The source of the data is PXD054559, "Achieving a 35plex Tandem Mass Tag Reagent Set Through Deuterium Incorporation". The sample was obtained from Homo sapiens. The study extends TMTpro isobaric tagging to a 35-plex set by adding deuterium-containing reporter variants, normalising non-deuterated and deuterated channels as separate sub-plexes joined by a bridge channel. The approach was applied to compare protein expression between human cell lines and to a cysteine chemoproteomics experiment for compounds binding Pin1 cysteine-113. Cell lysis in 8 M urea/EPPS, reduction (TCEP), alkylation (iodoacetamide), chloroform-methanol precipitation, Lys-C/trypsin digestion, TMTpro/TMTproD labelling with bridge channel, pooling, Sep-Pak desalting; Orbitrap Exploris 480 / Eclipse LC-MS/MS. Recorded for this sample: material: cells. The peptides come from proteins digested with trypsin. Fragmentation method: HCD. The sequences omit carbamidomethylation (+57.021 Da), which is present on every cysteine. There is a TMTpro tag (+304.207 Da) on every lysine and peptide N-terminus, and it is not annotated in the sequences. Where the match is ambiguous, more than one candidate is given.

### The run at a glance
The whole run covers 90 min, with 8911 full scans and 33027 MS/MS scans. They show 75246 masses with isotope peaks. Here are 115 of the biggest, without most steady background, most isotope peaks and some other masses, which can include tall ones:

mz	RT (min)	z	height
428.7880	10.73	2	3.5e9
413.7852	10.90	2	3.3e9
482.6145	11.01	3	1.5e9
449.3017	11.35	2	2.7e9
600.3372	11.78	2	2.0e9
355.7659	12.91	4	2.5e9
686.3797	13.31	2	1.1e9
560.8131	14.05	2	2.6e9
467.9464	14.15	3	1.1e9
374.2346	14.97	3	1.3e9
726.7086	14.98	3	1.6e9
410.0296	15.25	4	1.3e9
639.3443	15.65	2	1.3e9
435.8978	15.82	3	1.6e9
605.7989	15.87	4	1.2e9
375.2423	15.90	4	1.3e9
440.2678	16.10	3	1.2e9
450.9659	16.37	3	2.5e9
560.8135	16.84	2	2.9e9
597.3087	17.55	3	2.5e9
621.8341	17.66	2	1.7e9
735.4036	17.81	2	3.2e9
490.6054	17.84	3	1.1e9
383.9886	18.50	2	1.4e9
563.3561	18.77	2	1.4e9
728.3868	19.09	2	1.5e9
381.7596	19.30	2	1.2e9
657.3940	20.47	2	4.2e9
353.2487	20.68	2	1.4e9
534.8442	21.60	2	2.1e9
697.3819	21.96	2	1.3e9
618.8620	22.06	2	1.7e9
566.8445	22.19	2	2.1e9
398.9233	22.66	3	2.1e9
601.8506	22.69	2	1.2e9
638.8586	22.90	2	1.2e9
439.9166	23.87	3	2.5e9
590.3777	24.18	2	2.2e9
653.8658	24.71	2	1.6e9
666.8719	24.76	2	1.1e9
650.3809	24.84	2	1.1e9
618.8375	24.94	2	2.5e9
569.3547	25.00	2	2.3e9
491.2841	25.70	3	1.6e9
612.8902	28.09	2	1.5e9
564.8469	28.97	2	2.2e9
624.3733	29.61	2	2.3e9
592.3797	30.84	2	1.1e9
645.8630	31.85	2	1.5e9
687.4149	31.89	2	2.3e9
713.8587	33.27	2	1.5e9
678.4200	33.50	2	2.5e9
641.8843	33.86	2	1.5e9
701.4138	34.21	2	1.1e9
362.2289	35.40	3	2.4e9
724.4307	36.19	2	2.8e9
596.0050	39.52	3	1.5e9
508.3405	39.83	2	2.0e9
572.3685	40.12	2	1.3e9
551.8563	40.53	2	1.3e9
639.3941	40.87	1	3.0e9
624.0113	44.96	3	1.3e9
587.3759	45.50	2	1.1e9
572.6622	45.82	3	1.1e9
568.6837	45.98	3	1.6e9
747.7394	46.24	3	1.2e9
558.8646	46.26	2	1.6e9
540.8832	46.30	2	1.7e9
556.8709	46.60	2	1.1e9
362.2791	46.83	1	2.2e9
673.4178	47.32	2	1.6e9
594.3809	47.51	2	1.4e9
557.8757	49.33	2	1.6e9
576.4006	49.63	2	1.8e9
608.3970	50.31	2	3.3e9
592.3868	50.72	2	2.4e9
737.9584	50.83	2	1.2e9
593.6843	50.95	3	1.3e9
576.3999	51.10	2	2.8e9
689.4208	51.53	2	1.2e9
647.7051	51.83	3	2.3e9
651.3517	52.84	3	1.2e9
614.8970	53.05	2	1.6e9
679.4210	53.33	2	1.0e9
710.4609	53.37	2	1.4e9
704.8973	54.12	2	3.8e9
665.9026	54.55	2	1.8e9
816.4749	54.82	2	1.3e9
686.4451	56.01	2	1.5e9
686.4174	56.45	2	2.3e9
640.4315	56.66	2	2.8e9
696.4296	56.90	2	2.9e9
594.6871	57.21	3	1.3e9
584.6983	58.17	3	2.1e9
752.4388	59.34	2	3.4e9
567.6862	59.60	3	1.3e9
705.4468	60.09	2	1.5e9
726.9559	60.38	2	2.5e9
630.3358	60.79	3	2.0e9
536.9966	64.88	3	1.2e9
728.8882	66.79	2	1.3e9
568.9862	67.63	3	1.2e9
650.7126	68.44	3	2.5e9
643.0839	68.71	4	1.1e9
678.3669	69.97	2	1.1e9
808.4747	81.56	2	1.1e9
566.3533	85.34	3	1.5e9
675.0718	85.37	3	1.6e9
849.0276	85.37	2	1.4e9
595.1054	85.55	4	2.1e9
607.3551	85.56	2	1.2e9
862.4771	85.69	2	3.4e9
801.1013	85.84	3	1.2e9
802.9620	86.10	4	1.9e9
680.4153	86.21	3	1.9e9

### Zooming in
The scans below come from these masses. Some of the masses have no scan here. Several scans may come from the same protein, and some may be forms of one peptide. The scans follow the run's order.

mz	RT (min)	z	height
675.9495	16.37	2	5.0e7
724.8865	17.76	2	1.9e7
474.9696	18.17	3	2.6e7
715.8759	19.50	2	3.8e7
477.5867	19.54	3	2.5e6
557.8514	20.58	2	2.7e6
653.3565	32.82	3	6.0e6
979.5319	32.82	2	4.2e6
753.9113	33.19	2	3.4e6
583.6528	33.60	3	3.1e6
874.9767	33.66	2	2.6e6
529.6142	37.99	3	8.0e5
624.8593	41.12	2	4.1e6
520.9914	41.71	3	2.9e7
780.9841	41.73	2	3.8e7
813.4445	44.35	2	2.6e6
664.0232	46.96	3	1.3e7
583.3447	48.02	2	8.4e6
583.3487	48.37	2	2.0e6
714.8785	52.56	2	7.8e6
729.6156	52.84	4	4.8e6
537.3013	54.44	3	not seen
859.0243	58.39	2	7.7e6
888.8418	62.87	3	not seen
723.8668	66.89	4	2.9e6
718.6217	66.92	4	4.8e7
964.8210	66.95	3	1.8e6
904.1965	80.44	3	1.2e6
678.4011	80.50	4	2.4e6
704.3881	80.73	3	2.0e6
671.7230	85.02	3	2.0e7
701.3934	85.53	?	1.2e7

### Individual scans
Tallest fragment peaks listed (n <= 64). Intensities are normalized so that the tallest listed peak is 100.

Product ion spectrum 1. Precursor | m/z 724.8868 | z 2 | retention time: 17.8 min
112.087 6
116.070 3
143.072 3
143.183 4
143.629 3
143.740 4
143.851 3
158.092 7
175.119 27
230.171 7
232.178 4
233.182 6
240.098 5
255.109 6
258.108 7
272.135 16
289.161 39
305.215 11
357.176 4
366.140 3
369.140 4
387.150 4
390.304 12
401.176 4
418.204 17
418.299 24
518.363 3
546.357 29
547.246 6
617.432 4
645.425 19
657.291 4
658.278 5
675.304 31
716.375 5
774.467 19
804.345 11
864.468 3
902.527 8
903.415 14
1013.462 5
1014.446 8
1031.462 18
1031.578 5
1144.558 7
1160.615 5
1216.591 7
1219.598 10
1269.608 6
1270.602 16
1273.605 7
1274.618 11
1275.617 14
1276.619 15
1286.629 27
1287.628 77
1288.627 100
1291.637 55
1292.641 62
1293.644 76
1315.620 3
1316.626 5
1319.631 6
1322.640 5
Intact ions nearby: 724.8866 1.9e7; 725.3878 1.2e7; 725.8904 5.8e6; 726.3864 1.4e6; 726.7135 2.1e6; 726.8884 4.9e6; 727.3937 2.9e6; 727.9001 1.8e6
Fragment annotation: 289.16: y2 | 675.30: y5 | 546.36: b2 | 175.12: y1 | 418.30: b1 | 774.47: b4 | 645.43: b3 | 418.20: y3 | 272.14: y2-NH3 | 903.42: y7 | 390.30: a1 | 804.35: y6 | 305.22: whole tag | 902.53: b5 | 1014.45: y8-NH3 | 158.09: y1-NH3 | 547.25: y4 | 112.09: imm R-NH3 | 716.38: p-NH3 2+ | 658.28: y5-NH3 | 1160.62: b7 | 1031.58: b6 | 1013.46: y8-H2O | 357.18: int. QVE | 369.14: int. EQE-H2O | 617.43: a3 | 657.29: y5-H2O | 401.18: y3-NH3 | 387.15: int. EQE | 518.36: a2
Likeliest peptide: LQVEQEENR
Probability: 99%

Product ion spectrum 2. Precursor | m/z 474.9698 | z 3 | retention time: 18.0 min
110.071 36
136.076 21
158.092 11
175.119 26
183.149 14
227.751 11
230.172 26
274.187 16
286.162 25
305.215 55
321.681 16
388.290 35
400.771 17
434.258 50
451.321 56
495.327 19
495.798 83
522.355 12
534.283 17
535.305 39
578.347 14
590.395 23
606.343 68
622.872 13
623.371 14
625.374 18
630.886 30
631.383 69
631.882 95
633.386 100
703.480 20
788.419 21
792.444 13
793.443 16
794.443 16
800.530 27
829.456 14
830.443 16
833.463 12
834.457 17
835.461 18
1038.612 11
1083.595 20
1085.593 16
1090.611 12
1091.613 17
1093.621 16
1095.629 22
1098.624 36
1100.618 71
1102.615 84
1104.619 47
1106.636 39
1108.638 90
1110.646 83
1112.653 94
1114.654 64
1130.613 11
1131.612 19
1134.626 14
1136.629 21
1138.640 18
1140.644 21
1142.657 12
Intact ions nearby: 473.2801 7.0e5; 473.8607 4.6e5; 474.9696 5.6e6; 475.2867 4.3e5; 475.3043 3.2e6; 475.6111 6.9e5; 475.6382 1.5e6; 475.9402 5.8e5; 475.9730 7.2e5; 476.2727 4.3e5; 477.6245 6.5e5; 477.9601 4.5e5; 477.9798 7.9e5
Fragment annotation: 606.34: b3 | 451.32: y1 | 305.22: whole tag | 434.26: b1 | 535.31: b2 | 800.53: y4-NH3 | 590.40: y2-NH3 | 703.48: y3-NH3 | 495.33: y6 2+ | 400.77: y4-NH3 2+ | 578.35: a3
Likeliest peptide: ETAPLRK
Probability: 90%

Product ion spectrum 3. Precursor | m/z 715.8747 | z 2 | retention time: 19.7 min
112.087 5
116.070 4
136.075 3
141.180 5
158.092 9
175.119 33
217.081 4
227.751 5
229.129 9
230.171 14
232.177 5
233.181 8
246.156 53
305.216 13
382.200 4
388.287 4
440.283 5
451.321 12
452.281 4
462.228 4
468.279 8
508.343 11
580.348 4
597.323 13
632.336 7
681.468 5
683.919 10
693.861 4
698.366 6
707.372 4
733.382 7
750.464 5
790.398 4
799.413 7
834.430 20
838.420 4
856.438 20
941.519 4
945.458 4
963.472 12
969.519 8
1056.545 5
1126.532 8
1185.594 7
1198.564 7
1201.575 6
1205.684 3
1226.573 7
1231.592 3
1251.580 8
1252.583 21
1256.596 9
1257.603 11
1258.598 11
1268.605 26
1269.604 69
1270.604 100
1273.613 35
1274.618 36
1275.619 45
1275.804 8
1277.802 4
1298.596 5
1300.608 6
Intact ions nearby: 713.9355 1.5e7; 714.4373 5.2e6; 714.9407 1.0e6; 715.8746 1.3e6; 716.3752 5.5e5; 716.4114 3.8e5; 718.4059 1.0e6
Fragment annotation: 246.16: y2 | 175.12: y1 | 834.43: y8 | 856.44: b5 | 305.22: whole tag | 597.32: b2 | 963.47: y9 | 229.13: y2-NH3 | 158.09: y1-NH3 | 969.52: b6 | 468.28: b1 | 632.34: y6 | 733.38: y7 | 1185.59: b8 | 799.41: b4 | 698.37: b3 | 112.09: imm R-NH3 | 440.28: a1 | 1056.55: b7 | 462.23: y4 | 941.52: a6 | 838.42: b5-H2O | 945.46: y9-H2O | 136.08: imm Y
Likeliest peptide: YETTGLSEAR
Probability: 99%

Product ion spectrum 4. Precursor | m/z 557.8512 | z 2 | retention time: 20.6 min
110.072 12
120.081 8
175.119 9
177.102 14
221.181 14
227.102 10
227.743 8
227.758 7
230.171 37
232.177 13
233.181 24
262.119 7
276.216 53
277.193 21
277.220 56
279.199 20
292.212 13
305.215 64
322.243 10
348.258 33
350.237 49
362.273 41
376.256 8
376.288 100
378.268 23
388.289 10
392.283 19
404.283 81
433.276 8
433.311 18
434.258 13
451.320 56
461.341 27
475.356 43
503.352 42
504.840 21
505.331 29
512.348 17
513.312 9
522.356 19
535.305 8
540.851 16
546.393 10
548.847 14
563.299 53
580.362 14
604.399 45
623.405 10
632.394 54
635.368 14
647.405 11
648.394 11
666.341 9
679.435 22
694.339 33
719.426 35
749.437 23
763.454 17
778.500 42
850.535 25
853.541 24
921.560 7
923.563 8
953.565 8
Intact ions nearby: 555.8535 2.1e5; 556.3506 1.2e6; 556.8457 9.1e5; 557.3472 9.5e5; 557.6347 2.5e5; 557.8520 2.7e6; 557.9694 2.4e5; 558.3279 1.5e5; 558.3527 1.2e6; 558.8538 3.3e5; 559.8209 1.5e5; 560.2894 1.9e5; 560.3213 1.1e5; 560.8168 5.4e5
Fragment annotation: none
Likeliest peptide: no peptide assigned

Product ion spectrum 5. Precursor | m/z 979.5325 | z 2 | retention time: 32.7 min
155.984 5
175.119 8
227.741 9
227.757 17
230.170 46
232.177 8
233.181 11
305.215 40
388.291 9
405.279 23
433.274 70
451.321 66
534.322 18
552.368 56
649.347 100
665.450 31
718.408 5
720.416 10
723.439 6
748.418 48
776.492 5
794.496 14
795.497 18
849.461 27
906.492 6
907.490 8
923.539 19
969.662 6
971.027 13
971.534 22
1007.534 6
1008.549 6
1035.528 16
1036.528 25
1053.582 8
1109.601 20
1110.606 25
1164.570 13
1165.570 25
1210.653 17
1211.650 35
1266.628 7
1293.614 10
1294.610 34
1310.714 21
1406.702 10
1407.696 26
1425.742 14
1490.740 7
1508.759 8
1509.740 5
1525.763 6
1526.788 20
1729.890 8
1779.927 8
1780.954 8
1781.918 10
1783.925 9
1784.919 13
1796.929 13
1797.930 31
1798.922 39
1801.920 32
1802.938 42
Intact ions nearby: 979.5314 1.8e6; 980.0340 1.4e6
Fragment annotation: 649.35: b3 | 433.27: b1 | 451.32: y1 | 552.37: y2 | 748.42: b4 | 305.22: whole tag | 665.45: y3 | 849.46: b5 | 1110.61: y7 isotope | 405.28: a1 | 971.53: p-NH3 2+ isotope | 1109.60: y7 | 923.54: y5 | 534.32: b2 | 1210.65: y8 | 1035.53: b7 | 794.50: y4 | 1164.57: b8 | 971.03: p-NH3 2+ | 1293.61: b9 | 1406.70: b10 | 1508.76: y11-NH3 | 906.49: b6 | 1007.53: a7 | 776.49: y4-H2O
Likeliest peptide: QTDVTGEEELTK
Probability: 99%

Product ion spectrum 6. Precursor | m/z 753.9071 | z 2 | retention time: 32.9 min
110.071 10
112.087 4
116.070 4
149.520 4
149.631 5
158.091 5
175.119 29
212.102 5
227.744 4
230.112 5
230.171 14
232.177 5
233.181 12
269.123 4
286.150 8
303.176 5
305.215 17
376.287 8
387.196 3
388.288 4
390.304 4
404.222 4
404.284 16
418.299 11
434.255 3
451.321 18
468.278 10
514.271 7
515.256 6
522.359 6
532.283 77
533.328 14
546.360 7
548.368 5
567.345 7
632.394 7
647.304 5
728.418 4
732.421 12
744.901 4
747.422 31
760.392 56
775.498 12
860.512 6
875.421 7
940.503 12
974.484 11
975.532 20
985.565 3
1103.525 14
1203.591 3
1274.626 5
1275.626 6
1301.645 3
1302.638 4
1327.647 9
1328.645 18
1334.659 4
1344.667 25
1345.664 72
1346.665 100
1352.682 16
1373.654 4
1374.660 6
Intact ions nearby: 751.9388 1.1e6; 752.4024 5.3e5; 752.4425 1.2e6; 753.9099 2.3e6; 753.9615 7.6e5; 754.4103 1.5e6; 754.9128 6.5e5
Fragment annotation: 532.28: y4 | 760.39: y6 | 747.42: b4 | 175.12: y1 | 975.53: b6 | 305.22: whole tag | 404.28: b1 | 1103.53: y9 | 533.33: b2 | 974.48: y8 | 376.29: a1 | 286.15: y2-NH3 | 632.39: b3 | 875.42: y7 | 514.27: y4-H2O | 515.26: y4-NH3 | 860.51: b5 | 303.18: y2 | 647.30: y5 | 158.09: y1-NH3 | 230.11: int. QT | 212.10: int. QT-H2O | 404.22: y3 | 112.09: imm R-NH3 | 744.90: p-H2O 2+ | 387.20: y3-NH3
Likeliest peptide: VEVDLDQTQR
Probability: 99%

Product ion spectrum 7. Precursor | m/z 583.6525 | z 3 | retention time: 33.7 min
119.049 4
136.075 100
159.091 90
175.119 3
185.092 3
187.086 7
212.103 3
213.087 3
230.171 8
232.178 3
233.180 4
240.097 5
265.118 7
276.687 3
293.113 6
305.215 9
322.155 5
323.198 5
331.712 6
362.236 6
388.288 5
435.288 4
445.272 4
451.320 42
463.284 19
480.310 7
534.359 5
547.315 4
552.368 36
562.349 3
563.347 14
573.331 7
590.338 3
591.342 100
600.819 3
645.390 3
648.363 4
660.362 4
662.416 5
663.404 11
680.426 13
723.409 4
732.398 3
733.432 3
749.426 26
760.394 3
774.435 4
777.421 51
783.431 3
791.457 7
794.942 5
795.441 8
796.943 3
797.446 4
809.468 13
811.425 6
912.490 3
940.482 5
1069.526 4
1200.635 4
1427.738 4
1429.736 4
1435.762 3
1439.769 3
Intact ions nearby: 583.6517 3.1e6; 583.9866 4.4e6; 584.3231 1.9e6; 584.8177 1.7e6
Fragment annotation: 136.08: imm Y | 591.34: b3 | 159.09: imm W | 777.42: b4 | 451.32: y1 | 552.37: y2 | 749.43: a4 | 463.28: b2 | 563.35: a3 | 680.43: y3 | 809.47: y4 | 663.40: y3-NH3 | 305.22: whole tag | 265.12: int. YE-CO | 791.46: y4-H2O | 573.33: b3-H2O | 331.71: y3-H2O 2+ | 362.24: b1 | 293.11: int. YE | 662.42: y3-H2O | 940.48: b5 | 534.36: y2-H2O | 445.27: b2-H2O | 1069.53: b6 | 435.29: a2 | 760.39: b4-NH3 | 912.49: a5 | 276.69: y2 2+
Likeliest peptide: GTQWYEQTK
Probability: 99%

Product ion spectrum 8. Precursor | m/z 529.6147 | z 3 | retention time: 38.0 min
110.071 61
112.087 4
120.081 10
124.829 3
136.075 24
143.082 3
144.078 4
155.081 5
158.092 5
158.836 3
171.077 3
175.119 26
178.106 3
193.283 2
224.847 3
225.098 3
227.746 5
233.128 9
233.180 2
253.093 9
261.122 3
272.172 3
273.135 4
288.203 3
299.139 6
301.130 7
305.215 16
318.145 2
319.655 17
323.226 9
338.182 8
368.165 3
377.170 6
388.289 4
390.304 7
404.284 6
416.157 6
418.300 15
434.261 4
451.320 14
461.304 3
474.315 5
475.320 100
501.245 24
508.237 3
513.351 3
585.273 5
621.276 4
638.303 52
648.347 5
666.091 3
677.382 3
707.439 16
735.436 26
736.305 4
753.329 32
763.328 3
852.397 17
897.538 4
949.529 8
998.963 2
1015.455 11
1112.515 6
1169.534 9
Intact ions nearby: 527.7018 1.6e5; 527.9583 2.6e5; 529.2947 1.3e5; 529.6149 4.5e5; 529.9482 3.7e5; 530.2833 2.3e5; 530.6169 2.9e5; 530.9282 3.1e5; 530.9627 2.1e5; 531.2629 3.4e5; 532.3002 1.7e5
Fragment annotation: 475.32: b2 | 110.07: imm H | 638.30: y4 | 753.33: y5 | 175.12: y1 | 735.44: b4 | 501.25: y3 | 136.08: imm Y | 852.40: y6 | 319.66: y4 2+ | 707.44: a4 | 305.22: whole tag | 418.30: b1 | 1015.46: y7 | 1169.53: y9 | 253.09: int. DH | 233.13: int. PY-CO | 949.53: b6 | 338.18: y2 | 390.30: a1 | 301.13: int. HY | 416.16: int. DHY | 1112.52: y8 | 377.17: y5 2+ | 585.27: y9 2+ | 158.09: y1-NH3 | 155.08: int. GP | 273.14: int. HY-CO | 736.31: y5-NH3 | 112.09: imm R-NH3 | 621.28: y4-NH3 | 508.24: y7 2+ | 261.12: int. PY | 225.10: int. DH-CO | 368.17: y5-H2O 2+ | 318.15: int. GPY
Likeliest peptide: LGPYVDHYYR
Probability: 99%

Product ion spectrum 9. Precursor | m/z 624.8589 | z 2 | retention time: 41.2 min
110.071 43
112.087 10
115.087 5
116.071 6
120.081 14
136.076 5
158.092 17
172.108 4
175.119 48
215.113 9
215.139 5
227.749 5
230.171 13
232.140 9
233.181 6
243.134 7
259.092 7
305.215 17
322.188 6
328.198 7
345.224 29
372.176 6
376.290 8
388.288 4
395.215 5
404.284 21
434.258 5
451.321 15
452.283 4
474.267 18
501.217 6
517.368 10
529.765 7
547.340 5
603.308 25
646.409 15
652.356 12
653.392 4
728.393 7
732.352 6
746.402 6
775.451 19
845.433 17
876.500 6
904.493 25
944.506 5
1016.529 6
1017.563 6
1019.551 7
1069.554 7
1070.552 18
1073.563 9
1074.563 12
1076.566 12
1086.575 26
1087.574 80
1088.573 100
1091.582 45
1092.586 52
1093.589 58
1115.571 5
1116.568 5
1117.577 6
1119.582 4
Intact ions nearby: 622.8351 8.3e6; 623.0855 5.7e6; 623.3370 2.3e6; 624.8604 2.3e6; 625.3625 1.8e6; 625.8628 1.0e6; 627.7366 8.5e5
Fragment annotation: 175.12: y1 | 345.22: y3 | 603.31: y5 | 904.49: b5 | 404.28: b1 | 775.45: b4 | 474.27: y4 | 305.22: whole tag | 158.09: y1-NH3 | 845.43: y7 | 646.41: b3 | 112.09: imm R-NH3 | 517.37: b2 | 215.11: y2-NH3 | 232.14: y2 | 376.29: a1 | 328.20: y3-NH3 | 501.22: int. LEEE | 732.35: y6 | 372.18: int. LEE | 876.50: a5
Likeliest peptide: VLEEELGR
Probability: 99%

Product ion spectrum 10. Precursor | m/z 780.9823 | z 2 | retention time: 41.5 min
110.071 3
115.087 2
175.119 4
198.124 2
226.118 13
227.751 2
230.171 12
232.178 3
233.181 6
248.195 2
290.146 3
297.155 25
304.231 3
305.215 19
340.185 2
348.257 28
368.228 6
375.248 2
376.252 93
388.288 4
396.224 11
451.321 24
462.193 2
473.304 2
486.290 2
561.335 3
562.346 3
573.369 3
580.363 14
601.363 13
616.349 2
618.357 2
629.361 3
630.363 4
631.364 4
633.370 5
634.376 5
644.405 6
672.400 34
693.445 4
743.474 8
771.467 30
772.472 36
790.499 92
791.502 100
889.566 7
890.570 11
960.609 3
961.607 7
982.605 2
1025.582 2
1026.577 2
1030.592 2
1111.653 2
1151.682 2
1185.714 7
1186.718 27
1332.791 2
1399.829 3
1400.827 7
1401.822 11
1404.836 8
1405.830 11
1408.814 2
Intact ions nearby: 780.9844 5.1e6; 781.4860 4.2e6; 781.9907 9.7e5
Fragment annotation: 376.25: b1 | 790.50: y4 | 772.47: p-NH3 2+ | 672.40: b4 | 771.47: b5 | 348.26: a1 | 297.16: int. PQA | 451.32: y1 | 305.22: whole tag | 580.36: y2 | 601.36: b3 | 226.12: int. PQ | 396.22: int. PQAV | 743.47: a5 | 889.57: y5 | 1185.71: y8 | 644.41: a4 | 693.45: y3 | 960.61: y6 | 573.37: a3 | 562.35: y2-H2O | 473.30: b2 | 198.12: int. PQ-CO | 340.19: int. PLE
Likeliest peptide: APQAVPLEK
Probability: 99%

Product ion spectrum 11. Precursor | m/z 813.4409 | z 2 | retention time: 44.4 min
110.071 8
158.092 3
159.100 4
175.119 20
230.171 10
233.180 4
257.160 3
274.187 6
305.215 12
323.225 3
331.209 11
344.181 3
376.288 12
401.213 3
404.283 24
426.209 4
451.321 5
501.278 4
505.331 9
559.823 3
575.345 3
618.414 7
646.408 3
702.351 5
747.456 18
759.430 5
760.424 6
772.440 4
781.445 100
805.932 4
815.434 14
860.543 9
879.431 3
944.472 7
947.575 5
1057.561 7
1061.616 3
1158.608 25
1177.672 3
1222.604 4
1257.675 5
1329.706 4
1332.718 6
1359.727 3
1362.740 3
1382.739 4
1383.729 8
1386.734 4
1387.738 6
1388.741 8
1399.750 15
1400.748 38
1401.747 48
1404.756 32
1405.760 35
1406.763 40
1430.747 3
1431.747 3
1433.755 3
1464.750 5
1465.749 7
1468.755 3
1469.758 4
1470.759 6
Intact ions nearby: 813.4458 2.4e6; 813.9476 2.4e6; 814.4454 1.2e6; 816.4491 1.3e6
Fragment annotation: 781.45: p-CH4SO 2+ | 1158.61: y11-CH4SO | 404.28: b1 | 175.12: y1 | 747.46: b4 | 815.43: y8-CH4SO | 376.29: a1 | 305.22: whole tag | 505.33: b2 | 860.54: b5 | 618.41: b3 | 1057.56: y10-CH4SO | 944.47: y9-CH4SO | 274.19: y2 | 702.35: y7-CH4SO | 947.58: b6 | 1222.60: y11 | 501.28: y5-CH4SO | 257.16: y2-NH3 | 1061.62: b7 | 1433.76: b11-H2O | 158.09: y1-NH3 | 879.43: y8
Likeliest peptide: VTLELSNGSM(+15.99)VR
Probability: 90%

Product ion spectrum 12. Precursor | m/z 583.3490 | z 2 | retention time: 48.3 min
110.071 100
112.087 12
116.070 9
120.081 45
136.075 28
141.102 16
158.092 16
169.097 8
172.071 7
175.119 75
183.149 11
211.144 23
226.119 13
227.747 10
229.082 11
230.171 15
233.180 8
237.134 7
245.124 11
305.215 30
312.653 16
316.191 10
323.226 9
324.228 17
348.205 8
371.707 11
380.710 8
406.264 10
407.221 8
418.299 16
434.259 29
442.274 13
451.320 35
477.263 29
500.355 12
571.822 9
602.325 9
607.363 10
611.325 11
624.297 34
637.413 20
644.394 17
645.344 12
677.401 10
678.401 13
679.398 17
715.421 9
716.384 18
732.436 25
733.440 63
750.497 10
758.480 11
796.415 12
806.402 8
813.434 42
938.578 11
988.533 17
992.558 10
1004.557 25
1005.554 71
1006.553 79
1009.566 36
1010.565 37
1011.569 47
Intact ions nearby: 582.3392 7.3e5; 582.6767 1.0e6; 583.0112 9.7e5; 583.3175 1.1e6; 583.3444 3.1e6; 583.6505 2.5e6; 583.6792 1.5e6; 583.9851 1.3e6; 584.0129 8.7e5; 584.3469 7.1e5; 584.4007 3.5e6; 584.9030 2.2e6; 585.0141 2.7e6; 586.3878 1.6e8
Fragment annotation: 175.12: y1 | 120.08: imm F | 305.22: whole tag | 434.26: b1 | 732.44: y6 | 644.39: b3 | 158.09: y1-NH3 | 112.09: imm R-NH3 | 245.12: y2-NH3 | 406.26: a1 | 715.42: y6-NH3
Likeliest peptide: EPLLFSR
Probability: 60%

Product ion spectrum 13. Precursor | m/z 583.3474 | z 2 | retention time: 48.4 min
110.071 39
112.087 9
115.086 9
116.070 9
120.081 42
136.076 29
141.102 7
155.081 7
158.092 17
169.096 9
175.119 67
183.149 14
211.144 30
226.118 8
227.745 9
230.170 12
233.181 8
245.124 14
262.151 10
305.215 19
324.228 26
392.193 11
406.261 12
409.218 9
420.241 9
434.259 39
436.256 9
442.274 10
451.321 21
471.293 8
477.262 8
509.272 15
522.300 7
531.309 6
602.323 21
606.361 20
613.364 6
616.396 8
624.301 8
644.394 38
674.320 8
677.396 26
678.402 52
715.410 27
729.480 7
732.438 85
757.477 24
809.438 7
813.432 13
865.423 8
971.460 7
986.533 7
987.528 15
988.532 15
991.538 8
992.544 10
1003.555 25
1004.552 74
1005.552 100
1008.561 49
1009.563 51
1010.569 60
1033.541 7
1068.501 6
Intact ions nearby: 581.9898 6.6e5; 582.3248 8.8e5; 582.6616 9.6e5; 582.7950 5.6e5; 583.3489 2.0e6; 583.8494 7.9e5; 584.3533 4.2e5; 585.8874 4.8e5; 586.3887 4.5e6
Fragment annotation: 732.44: y6 | 175.12: y1 | 120.08: imm F | 434.26: b1 | 644.39: b3 | 715.41: y6-NH3 | 324.23: int. PLL | 757.48: b4 | 305.22: whole tag | 158.09: y1-NH3 | 245.12: y2-NH3 | 406.26: a1 | 392.19: y3-NH3 | 262.15: y2 | 112.09: imm R-NH3 | 409.22: y3 | 616.40: a3 | 471.29: int. PLLF | 729.48: a4 | 522.30: y4 | 531.31: b2
Likeliest peptide: EPLLFSR
Probability: 99%

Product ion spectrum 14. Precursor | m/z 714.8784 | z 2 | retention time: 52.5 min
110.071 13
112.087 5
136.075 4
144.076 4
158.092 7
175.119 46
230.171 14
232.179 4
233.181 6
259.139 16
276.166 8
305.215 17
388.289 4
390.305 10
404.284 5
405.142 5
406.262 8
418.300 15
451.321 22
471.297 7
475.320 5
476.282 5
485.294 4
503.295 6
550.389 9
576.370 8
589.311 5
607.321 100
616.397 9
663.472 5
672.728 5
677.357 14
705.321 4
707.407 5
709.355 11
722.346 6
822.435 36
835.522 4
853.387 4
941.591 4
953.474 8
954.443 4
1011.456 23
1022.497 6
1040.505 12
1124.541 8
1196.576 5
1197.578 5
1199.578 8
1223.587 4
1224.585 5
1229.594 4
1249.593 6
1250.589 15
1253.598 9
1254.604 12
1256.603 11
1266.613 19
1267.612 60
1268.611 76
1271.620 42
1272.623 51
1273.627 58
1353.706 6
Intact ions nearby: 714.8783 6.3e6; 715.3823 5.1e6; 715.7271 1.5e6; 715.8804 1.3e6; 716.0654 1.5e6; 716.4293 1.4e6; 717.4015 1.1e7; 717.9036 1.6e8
Fragment annotation: 607.32: y5 | 175.12: y1 | 822.44: b5 | 1011.46: y9 | 305.22: whole tag | 259.14: y2-NH3 | 418.30: b1 | 1040.51: b7 | 390.31: a1 | 276.17: y2 | 576.37: b3 | 953.47: b6 | 158.09: y1-NH3 | 1022.50: b7-H2O | 722.35: y6 | 476.28: y4 | 589.31: y5-H2O | 707.41: b4 | 112.09: imm R-NH3 | 405.14: int. GTMD | 475.32: b2 | 853.39: y7 | 954.44: y8 | 705.32: y6-NH3
Likeliest peptide: LGTMDMSITR
Probability: 99%

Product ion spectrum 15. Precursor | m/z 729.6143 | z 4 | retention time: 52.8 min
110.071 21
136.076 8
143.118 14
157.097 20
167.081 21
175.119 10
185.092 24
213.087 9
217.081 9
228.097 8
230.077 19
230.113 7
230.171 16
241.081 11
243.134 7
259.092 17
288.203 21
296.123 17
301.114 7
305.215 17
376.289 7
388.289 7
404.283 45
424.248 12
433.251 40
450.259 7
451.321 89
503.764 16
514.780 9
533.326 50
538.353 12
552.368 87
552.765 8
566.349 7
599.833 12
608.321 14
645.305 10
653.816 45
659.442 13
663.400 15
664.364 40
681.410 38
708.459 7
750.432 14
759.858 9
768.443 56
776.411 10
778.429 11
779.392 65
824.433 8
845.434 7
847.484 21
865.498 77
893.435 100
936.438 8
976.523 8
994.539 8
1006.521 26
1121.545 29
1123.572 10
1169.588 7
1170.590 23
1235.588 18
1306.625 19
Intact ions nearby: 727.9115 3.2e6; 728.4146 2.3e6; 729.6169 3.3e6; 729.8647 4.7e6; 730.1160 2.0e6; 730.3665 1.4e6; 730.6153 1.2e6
Fragment annotation: 893.44: b5 | 451.32: y1 | 552.37: y2 | 865.50: y5 | 779.39: b4 | 768.44: y4 | 533.33: b2 | 404.28: b1 | 433.25: y5 2+ | 664.36: b3 | 681.41: y3 | 1121.55: b7 | 1006.52: b6 | 185.09: int. PS | 167.08: int. PS-H2O | 847.48: y5-H2O | 157.10: int. PS-CO | 230.08: int. DN | 1306.63: b9 | 1235.59: b8 | 305.22: whole tag | 259.09: int. EE | 663.40: y3-H2O | 750.43: y4-H2O | 424.25: y5-H2O 2+ | 241.08: int. EE-H2O | 1123.57: y7 | 217.08: int. SE | 976.52: y6-H2O | 994.54: y6 | 243.13: int. IE | 301.11: int. DNA | 376.29: a1 | 230.11: int. QT
Likeliest peptide: VEMDNLDNAQTSGIEEPSETK
Probability: 99%

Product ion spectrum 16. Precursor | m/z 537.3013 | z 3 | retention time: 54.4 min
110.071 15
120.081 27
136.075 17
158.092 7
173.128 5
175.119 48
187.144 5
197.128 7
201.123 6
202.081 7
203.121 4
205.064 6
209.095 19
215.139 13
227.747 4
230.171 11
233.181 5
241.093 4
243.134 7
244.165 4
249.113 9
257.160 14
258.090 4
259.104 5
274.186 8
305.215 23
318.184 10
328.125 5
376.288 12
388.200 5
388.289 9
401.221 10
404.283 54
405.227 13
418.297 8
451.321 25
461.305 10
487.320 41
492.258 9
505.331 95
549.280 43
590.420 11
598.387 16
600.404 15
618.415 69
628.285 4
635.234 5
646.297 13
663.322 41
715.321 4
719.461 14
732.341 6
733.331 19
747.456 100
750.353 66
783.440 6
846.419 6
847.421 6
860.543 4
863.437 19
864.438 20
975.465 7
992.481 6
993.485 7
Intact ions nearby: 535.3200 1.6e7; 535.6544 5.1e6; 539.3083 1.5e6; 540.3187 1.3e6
Against scan 11, the neutral mass is about 15.99 Da lighter. Recurring here: that scan's b1, b2, b3, b4, b5, y1 and y2. Shifted by that mass: scan 11's y8 to 863.44.
Fragment annotation: 747.46: b4 | 505.33: b2 | 618.42: b3 | 750.35: y7 | 404.28: b1 | 175.12: y1 | 549.28: y5 | 487.32: b2-H2O | 663.32: y6 | 305.22: whole tag | 864.44: y8 isotope | 863.44: y8 | 733.33: y7-NH3 | 600.40: b3-H2O | 257.16: y2-NH3 | 719.46: a4 | 405.23: y3 | 215.14: int. TL | 646.30: y6-NH3 | 376.29: a1 | 590.42: a3 | 492.26: y4 | 274.19: y2 | 243.13: int. LE | 975.47: y9-NH3 | 202.08: int. SN | 993.49: y9 isotope | 158.09: y1-NH3 | 197.13: int. TL-H2O | 732.34: y7-H2O | 201.12: int. LS | 992.48: y9 | 847.42: y8-NH3 isotope | 846.42: y8-NH3 | 187.14: int. TL-CO | 388.20: y3-NH3 | 259.10: int. SNG | 173.13: int. LS-CO | 241.09: int. SNG-H2O | 860.54: b5
Likeliest peptide: VTLELSNGSMVR
Probability: 99%

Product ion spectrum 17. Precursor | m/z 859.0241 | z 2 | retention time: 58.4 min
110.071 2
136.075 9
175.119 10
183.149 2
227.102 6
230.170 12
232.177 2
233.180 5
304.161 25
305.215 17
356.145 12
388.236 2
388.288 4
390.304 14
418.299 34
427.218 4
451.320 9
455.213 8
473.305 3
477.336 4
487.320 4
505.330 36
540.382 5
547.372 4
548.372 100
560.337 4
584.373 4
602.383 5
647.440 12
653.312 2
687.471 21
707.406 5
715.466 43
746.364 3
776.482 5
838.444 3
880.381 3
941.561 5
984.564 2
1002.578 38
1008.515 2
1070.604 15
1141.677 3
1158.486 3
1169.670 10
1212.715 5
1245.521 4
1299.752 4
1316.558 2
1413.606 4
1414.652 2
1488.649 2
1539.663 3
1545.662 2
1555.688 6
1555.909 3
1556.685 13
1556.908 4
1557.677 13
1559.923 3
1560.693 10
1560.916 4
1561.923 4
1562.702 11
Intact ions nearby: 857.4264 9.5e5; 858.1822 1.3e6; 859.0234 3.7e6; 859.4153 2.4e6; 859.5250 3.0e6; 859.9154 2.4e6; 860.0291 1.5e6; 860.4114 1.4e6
Fragment annotation: 548.37: y2 | 715.47: b4 | 1002.58: y6 | 505.33: b2 | 418.30: b1 | 687.47: a4 | 305.22: whole tag | 1070.60: b7 | 390.30: a1 | 356.15: int. PEE | 647.44: y3 | 1169.67: b8 | 451.32: y1 | 455.21: int. PEEV | 227.10: int. PE | 1212.72: y8 | 602.38: b3 | 941.56: b6 | 776.48: y4 | 477.34: a2 | 487.32: b2-H2O | 1299.75: y9 | 584.37: b3-H2O | 1141.68: a8 | 984.56: y6-H2O
Likeliest peptide: LSPIPEEVPK
Probability: 99%

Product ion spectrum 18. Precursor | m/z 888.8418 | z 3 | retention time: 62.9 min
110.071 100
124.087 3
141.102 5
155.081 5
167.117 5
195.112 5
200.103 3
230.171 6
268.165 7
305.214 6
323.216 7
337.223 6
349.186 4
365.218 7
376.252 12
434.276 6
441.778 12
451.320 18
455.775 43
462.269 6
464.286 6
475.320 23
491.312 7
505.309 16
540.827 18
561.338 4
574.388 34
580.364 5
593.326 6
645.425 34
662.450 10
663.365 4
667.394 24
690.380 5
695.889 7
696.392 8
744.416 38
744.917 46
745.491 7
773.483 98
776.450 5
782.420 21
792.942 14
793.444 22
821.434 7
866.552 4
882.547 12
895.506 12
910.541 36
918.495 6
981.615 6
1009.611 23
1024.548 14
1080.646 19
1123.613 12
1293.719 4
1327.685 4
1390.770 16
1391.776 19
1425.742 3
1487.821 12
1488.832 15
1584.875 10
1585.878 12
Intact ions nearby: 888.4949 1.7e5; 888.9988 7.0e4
Fragment annotation: 110.07: imm H | 773.48: b5 | 744.92: y11 2+ isotope | 455.78: b6 2+ | 744.42: y11 2+ | 910.54: b6 | 574.39: b3 | 645.43: b4 | 667.39: y3 | 475.32: b2 | 1009.61: b7 | 793.44: y12 2+ isotope | 782.42: y4 | 1080.65: b8 | 1391.78: y10 isotope | 540.83: b8 2+ | 451.32: y1 | 505.31: b7 2+ | 1390.77: y10 | 1488.83: y11 isotope | 1024.55: y6 | 792.94: y12 2+ | 376.25: b1 | 895.51: y5 | 1585.88: y12 isotope | 1123.61: y7 | 1487.82: y11 | 882.55: a6 | 1584.88: y12 | 696.39: y10 2+ isotope | 695.89: y10 2+ | 745.49: a5 | 268.17: int. VAP | 365.22: int. VAPP | 305.21: whole tag | 593.33: int. PPGIVE | 462.27: int. PPPGI | 981.62: a7 | 464.29: int. PPGIV | 195.11: int. PP | 580.36: y2 | 155.08: int. PG | 167.12: int. PP-CO | 561.34: int. PPPGIV | 349.19: int. PPPG | 1293.72: y9 | 200.10: int. AQ
Likeliest peptide: AVVAQHVAPPPGIVEIDSEK
Probability: 99%

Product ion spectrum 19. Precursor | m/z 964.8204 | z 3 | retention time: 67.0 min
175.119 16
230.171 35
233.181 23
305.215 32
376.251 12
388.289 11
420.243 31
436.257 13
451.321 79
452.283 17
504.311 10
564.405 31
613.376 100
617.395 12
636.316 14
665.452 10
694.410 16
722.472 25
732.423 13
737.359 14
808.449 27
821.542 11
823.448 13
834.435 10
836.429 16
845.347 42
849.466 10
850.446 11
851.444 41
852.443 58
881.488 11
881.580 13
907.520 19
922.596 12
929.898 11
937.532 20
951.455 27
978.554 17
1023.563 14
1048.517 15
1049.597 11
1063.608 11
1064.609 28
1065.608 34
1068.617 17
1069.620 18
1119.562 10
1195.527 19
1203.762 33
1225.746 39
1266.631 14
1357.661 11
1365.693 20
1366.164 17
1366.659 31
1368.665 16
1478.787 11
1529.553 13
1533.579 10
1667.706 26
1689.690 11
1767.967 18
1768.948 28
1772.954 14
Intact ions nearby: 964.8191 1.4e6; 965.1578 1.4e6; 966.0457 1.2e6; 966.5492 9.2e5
Fragment annotation: 451.32: y1 | 1203.76: y9 | 305.22: whole tag | 420.24: b1 | 564.41: y2 | 951.46: b6 | 722.47: y4 | 1195.53: b8 | 836.43: b5 | 737.36: b4 | 636.32: b3 | 922.60: y6 | 1689.69: b12 | 821.54: y5 | 665.45: y3 | 849.47: y13 2+
Likeliest peptide: DSETVDEDEEVDPALTVGTIK, carrying a sodium ion in place of a proton (+21.982 Da) at an undetermined site
Probability: 90%

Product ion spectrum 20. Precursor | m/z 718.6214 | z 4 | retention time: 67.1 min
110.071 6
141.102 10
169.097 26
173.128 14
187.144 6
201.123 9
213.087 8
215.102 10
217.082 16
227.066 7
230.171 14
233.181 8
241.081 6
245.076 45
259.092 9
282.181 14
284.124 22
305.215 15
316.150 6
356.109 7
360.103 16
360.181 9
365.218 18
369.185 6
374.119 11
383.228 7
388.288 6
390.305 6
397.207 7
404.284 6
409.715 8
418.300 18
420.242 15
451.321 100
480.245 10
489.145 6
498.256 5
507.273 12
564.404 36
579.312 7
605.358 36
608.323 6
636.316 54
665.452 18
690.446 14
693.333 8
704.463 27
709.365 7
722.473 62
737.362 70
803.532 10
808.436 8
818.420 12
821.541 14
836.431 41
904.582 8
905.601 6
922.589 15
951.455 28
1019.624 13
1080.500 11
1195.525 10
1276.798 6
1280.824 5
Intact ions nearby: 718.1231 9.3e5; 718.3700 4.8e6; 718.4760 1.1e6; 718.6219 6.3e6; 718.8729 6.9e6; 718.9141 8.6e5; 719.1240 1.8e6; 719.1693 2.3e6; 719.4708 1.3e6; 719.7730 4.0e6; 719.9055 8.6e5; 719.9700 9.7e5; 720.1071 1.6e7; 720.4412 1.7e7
Fragment annotation: 451.32: y1 | 737.36: b4 | 722.47: y4 | 636.32: b3 | 245.08: int. DE | 836.43: b5 | 564.40: y2 | 951.46: b6 | 704.46: y4-H2O | 169.10: int. PA | 284.12: int. DPA | 665.45: y3 | 360.10: int. DED | 217.08: int. SE | 420.24: b1 | 922.59: y6 | 305.22: whole tag | 821.54: y5 | 173.13: int. TV-CO | 282.18: int. PAL | 507.27: b2 | 818.42: b5-H2O | 1080.50: b7 | 374.12: int. EDE | 215.10: int. VD | 803.53: y5-H2O | 141.10: int. PA-CO | 1195.53: b8 | 259.09: int. EE | 201.12: int. TV | 904.58: y6-H2O | 808.44: a5 | 213.09: int. DP | 383.23: int. PALT | 397.21: int. DPAL | 356.11: int. EDE-H2O | 227.07: int. DE-H2O | 709.37: a4 | 608.32: a3 | 241.08: int. EE-H2O | 316.15: int. TVD | 489.15: int. DEDE
Likeliest peptide: DSETVDEDEEVDPALTVGTIK via the M+1 peak
Probability: 99%

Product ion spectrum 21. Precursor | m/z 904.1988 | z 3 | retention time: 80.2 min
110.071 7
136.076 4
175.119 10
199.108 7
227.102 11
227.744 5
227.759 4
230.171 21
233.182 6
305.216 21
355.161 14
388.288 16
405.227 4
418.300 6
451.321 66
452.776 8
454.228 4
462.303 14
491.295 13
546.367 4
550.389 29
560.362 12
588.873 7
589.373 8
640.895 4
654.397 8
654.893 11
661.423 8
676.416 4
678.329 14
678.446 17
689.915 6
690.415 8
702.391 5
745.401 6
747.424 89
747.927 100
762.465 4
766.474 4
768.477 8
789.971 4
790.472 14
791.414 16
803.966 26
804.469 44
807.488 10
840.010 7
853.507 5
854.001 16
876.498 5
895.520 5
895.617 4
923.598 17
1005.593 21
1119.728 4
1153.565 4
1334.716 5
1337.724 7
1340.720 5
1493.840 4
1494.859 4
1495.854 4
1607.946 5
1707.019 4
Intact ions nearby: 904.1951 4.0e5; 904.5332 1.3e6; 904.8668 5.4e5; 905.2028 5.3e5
Fragment annotation: 747.93: b8 2+ isotope | 747.42: b8 2+ | 451.32: y1 | 804.47: b9 2+ isotope | 550.39: y2 | 803.97: b9 2+ | 1005.59: y6 | 305.22: whole tag | 923.60: b2 | 678.45: y3 | 462.30: b2 2+ | 355.16: int. PEQ | 790.47: y4-NH3 | 491.30: b1 | 560.36: b4 2+ | 227.10: int. PE | 654.89: b6 2+ isotope | 807.49: y4 | 661.42: y3-NH3 | 589.37: b5 2+ isotope | 654.40: b6 2+ | 452.78: y5 2+ | 690.42: b7 2+ isotope | 199.11: int. TP | 588.87: b5 2+ | 689.92: b7 2+ | 853.51: b10 2+ | 895.52: b11-NH3 2+ | 454.23: int. PEQV | 1119.73: b4 | 895.62: a2 | 1493.84: b8
Likeliest peptide: WKPVGMADLVTPEQVK
Probability: 99%

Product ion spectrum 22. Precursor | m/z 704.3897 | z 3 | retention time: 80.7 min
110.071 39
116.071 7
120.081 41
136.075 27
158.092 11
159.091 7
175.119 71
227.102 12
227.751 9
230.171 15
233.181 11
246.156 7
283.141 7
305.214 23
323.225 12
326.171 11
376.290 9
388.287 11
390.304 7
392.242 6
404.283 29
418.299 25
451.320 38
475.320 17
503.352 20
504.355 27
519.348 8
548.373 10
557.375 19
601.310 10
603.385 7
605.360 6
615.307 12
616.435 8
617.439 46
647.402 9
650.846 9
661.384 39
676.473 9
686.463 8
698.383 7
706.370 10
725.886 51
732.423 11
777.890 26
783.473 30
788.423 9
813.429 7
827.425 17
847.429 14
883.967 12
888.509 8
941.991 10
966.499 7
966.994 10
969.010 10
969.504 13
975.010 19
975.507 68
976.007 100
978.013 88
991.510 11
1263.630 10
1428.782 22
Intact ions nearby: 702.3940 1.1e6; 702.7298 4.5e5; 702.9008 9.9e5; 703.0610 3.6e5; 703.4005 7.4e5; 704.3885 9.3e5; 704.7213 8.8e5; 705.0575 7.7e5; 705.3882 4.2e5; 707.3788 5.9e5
Fragment annotation: none
Likeliest peptide: unknown

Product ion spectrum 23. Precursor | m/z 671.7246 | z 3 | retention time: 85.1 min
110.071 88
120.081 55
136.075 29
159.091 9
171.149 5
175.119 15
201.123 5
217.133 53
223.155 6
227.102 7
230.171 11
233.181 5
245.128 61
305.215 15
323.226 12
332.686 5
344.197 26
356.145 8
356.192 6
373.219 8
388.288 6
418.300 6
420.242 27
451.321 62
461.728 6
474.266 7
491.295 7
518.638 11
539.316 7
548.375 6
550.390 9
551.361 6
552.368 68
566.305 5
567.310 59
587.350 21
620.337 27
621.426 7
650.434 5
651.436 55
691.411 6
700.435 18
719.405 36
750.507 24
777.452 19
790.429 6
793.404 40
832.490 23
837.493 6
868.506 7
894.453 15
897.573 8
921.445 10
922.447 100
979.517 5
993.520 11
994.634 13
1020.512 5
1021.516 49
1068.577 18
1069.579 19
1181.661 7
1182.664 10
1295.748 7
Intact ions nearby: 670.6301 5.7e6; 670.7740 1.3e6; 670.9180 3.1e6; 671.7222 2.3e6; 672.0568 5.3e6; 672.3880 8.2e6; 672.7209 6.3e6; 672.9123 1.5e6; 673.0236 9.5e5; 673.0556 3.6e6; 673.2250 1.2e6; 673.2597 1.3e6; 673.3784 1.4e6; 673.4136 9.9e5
Fragment annotation: 110.07: imm H | 719.41: b3 | 620.34: b2 | 832.49: b4 | 587.35: y5 | 1069.58: y10 isotope | 700.44: y6 | 1068.58: y10 | 305.22: whole tag | 175.12: y1 | 1182.66: y11 isotope | 159.09: imm W | 373.22: y3 | 1181.66: y11 | 491.30: b1 | 474.27: y4 | 837.49: y7 | 356.19: y3-NH3 | 691.41: a3
Likeliest peptide: WEVLIGSSHILTPTR
Probability: 90%

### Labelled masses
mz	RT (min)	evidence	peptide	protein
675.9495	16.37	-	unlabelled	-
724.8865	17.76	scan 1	LQVEQEENR	ANAPC1
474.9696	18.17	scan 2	ETAPLRK	RSF1
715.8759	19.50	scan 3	YETTGLSEAR	STXBP2
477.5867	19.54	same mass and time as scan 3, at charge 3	YETTGLSEAR	STXBP2
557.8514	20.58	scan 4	unlabelled	-
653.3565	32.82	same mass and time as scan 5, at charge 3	QTDVTGEEELTK	MDC1
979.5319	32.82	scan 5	QTDVTGEEELTK	MDC1
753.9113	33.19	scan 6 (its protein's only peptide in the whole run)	VEVDLDQTQR	GALNT5 (rests on one peptide)
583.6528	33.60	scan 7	GTQWYEQTK	ANAPC1
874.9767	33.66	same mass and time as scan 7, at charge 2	GTQWYEQTK	ANAPC1
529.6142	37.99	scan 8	LGPYVDHYYR	ANAPC1
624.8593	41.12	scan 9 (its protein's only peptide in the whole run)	VLEEELGR	COQ8B (rests on one peptide)
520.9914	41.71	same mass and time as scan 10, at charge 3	APQAVPLEK	MDC1
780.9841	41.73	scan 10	APQAVPLEK	MDC1
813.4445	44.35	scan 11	VTLELSNGSM(+15.99)VR	ANAPC1
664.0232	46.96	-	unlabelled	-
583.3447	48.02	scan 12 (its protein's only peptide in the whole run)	EPLLFSR (uncertain)	LIMK2, if the peptide is right (rests on one peptide)
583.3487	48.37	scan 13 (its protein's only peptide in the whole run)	EPLLFSR	LIMK2 (rests on one peptide)
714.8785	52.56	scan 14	LGTMDMSITR	ANAPC1
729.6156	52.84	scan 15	VEMDNLDNAQTSGIEEPSETK	RSF1
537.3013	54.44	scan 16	VTLELSNGSMVR	ANAPC1
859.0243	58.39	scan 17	LSPIPEEVPK	RSF1
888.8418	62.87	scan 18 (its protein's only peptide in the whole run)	AVVAQHVAPPPGIVEIDSEK	ARID2 (rests on one peptide)
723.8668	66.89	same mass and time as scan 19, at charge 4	DSETVDEDEEVDPALTVGTIK and a sodium ion in place of a proton (+21.982 Da), position not fixed by the fragments	PDCD11
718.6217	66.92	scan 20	DSETVDEDEEVDPALTVGTIK via the M+1 peak	PDCD11
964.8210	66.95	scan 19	DSETVDEDEEVDPALTVGTIK + a sodium ion in place of a proton (+21.982 Da) (site open)	PDCD11
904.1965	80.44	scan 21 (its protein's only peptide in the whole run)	WKPVGMADLVTPEQVK	DNAJC6 (rests on one peptide)
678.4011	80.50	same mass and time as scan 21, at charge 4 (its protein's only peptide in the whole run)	WKPVGMADLVTPEQVK	DNAJC6 (rests on one peptide)
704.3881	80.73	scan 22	unlabelled	-
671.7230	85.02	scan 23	WEVLIGSSHILTPTR	STXBP2
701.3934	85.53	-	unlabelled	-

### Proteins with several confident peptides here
- Scans 1, 7, 8, 11, 14 and 16: 5 peptides of Anaphase-promoting complex subunit 1 (ANAPC1, Q9H1A4). These scans cover residues 595-606, 799-808, 906-914, 1217-1226 and 1640-1648 of its 1944 residues.
- Scans 2, 15 and 17: 3 peptides of Remodeling and spacing factor 1 (RSF1, Q96T23). These scans cover residues 505-511, 603-612 and 678-698 of its 1441 residues.
- Scans 3 and 23: 2 peptides of Syntaxin-binding protein 2 (STXBP2, Q15833). These scans cover residues 266-275 and 561-575 of its 593 residues.
- Scans 5 and 10: 2 peptides of Mediator of DNA damage checkpoint protein 1 (MDC1, Q14676). These scans cover residues 385-393 and 843-854 of its 2089 residues.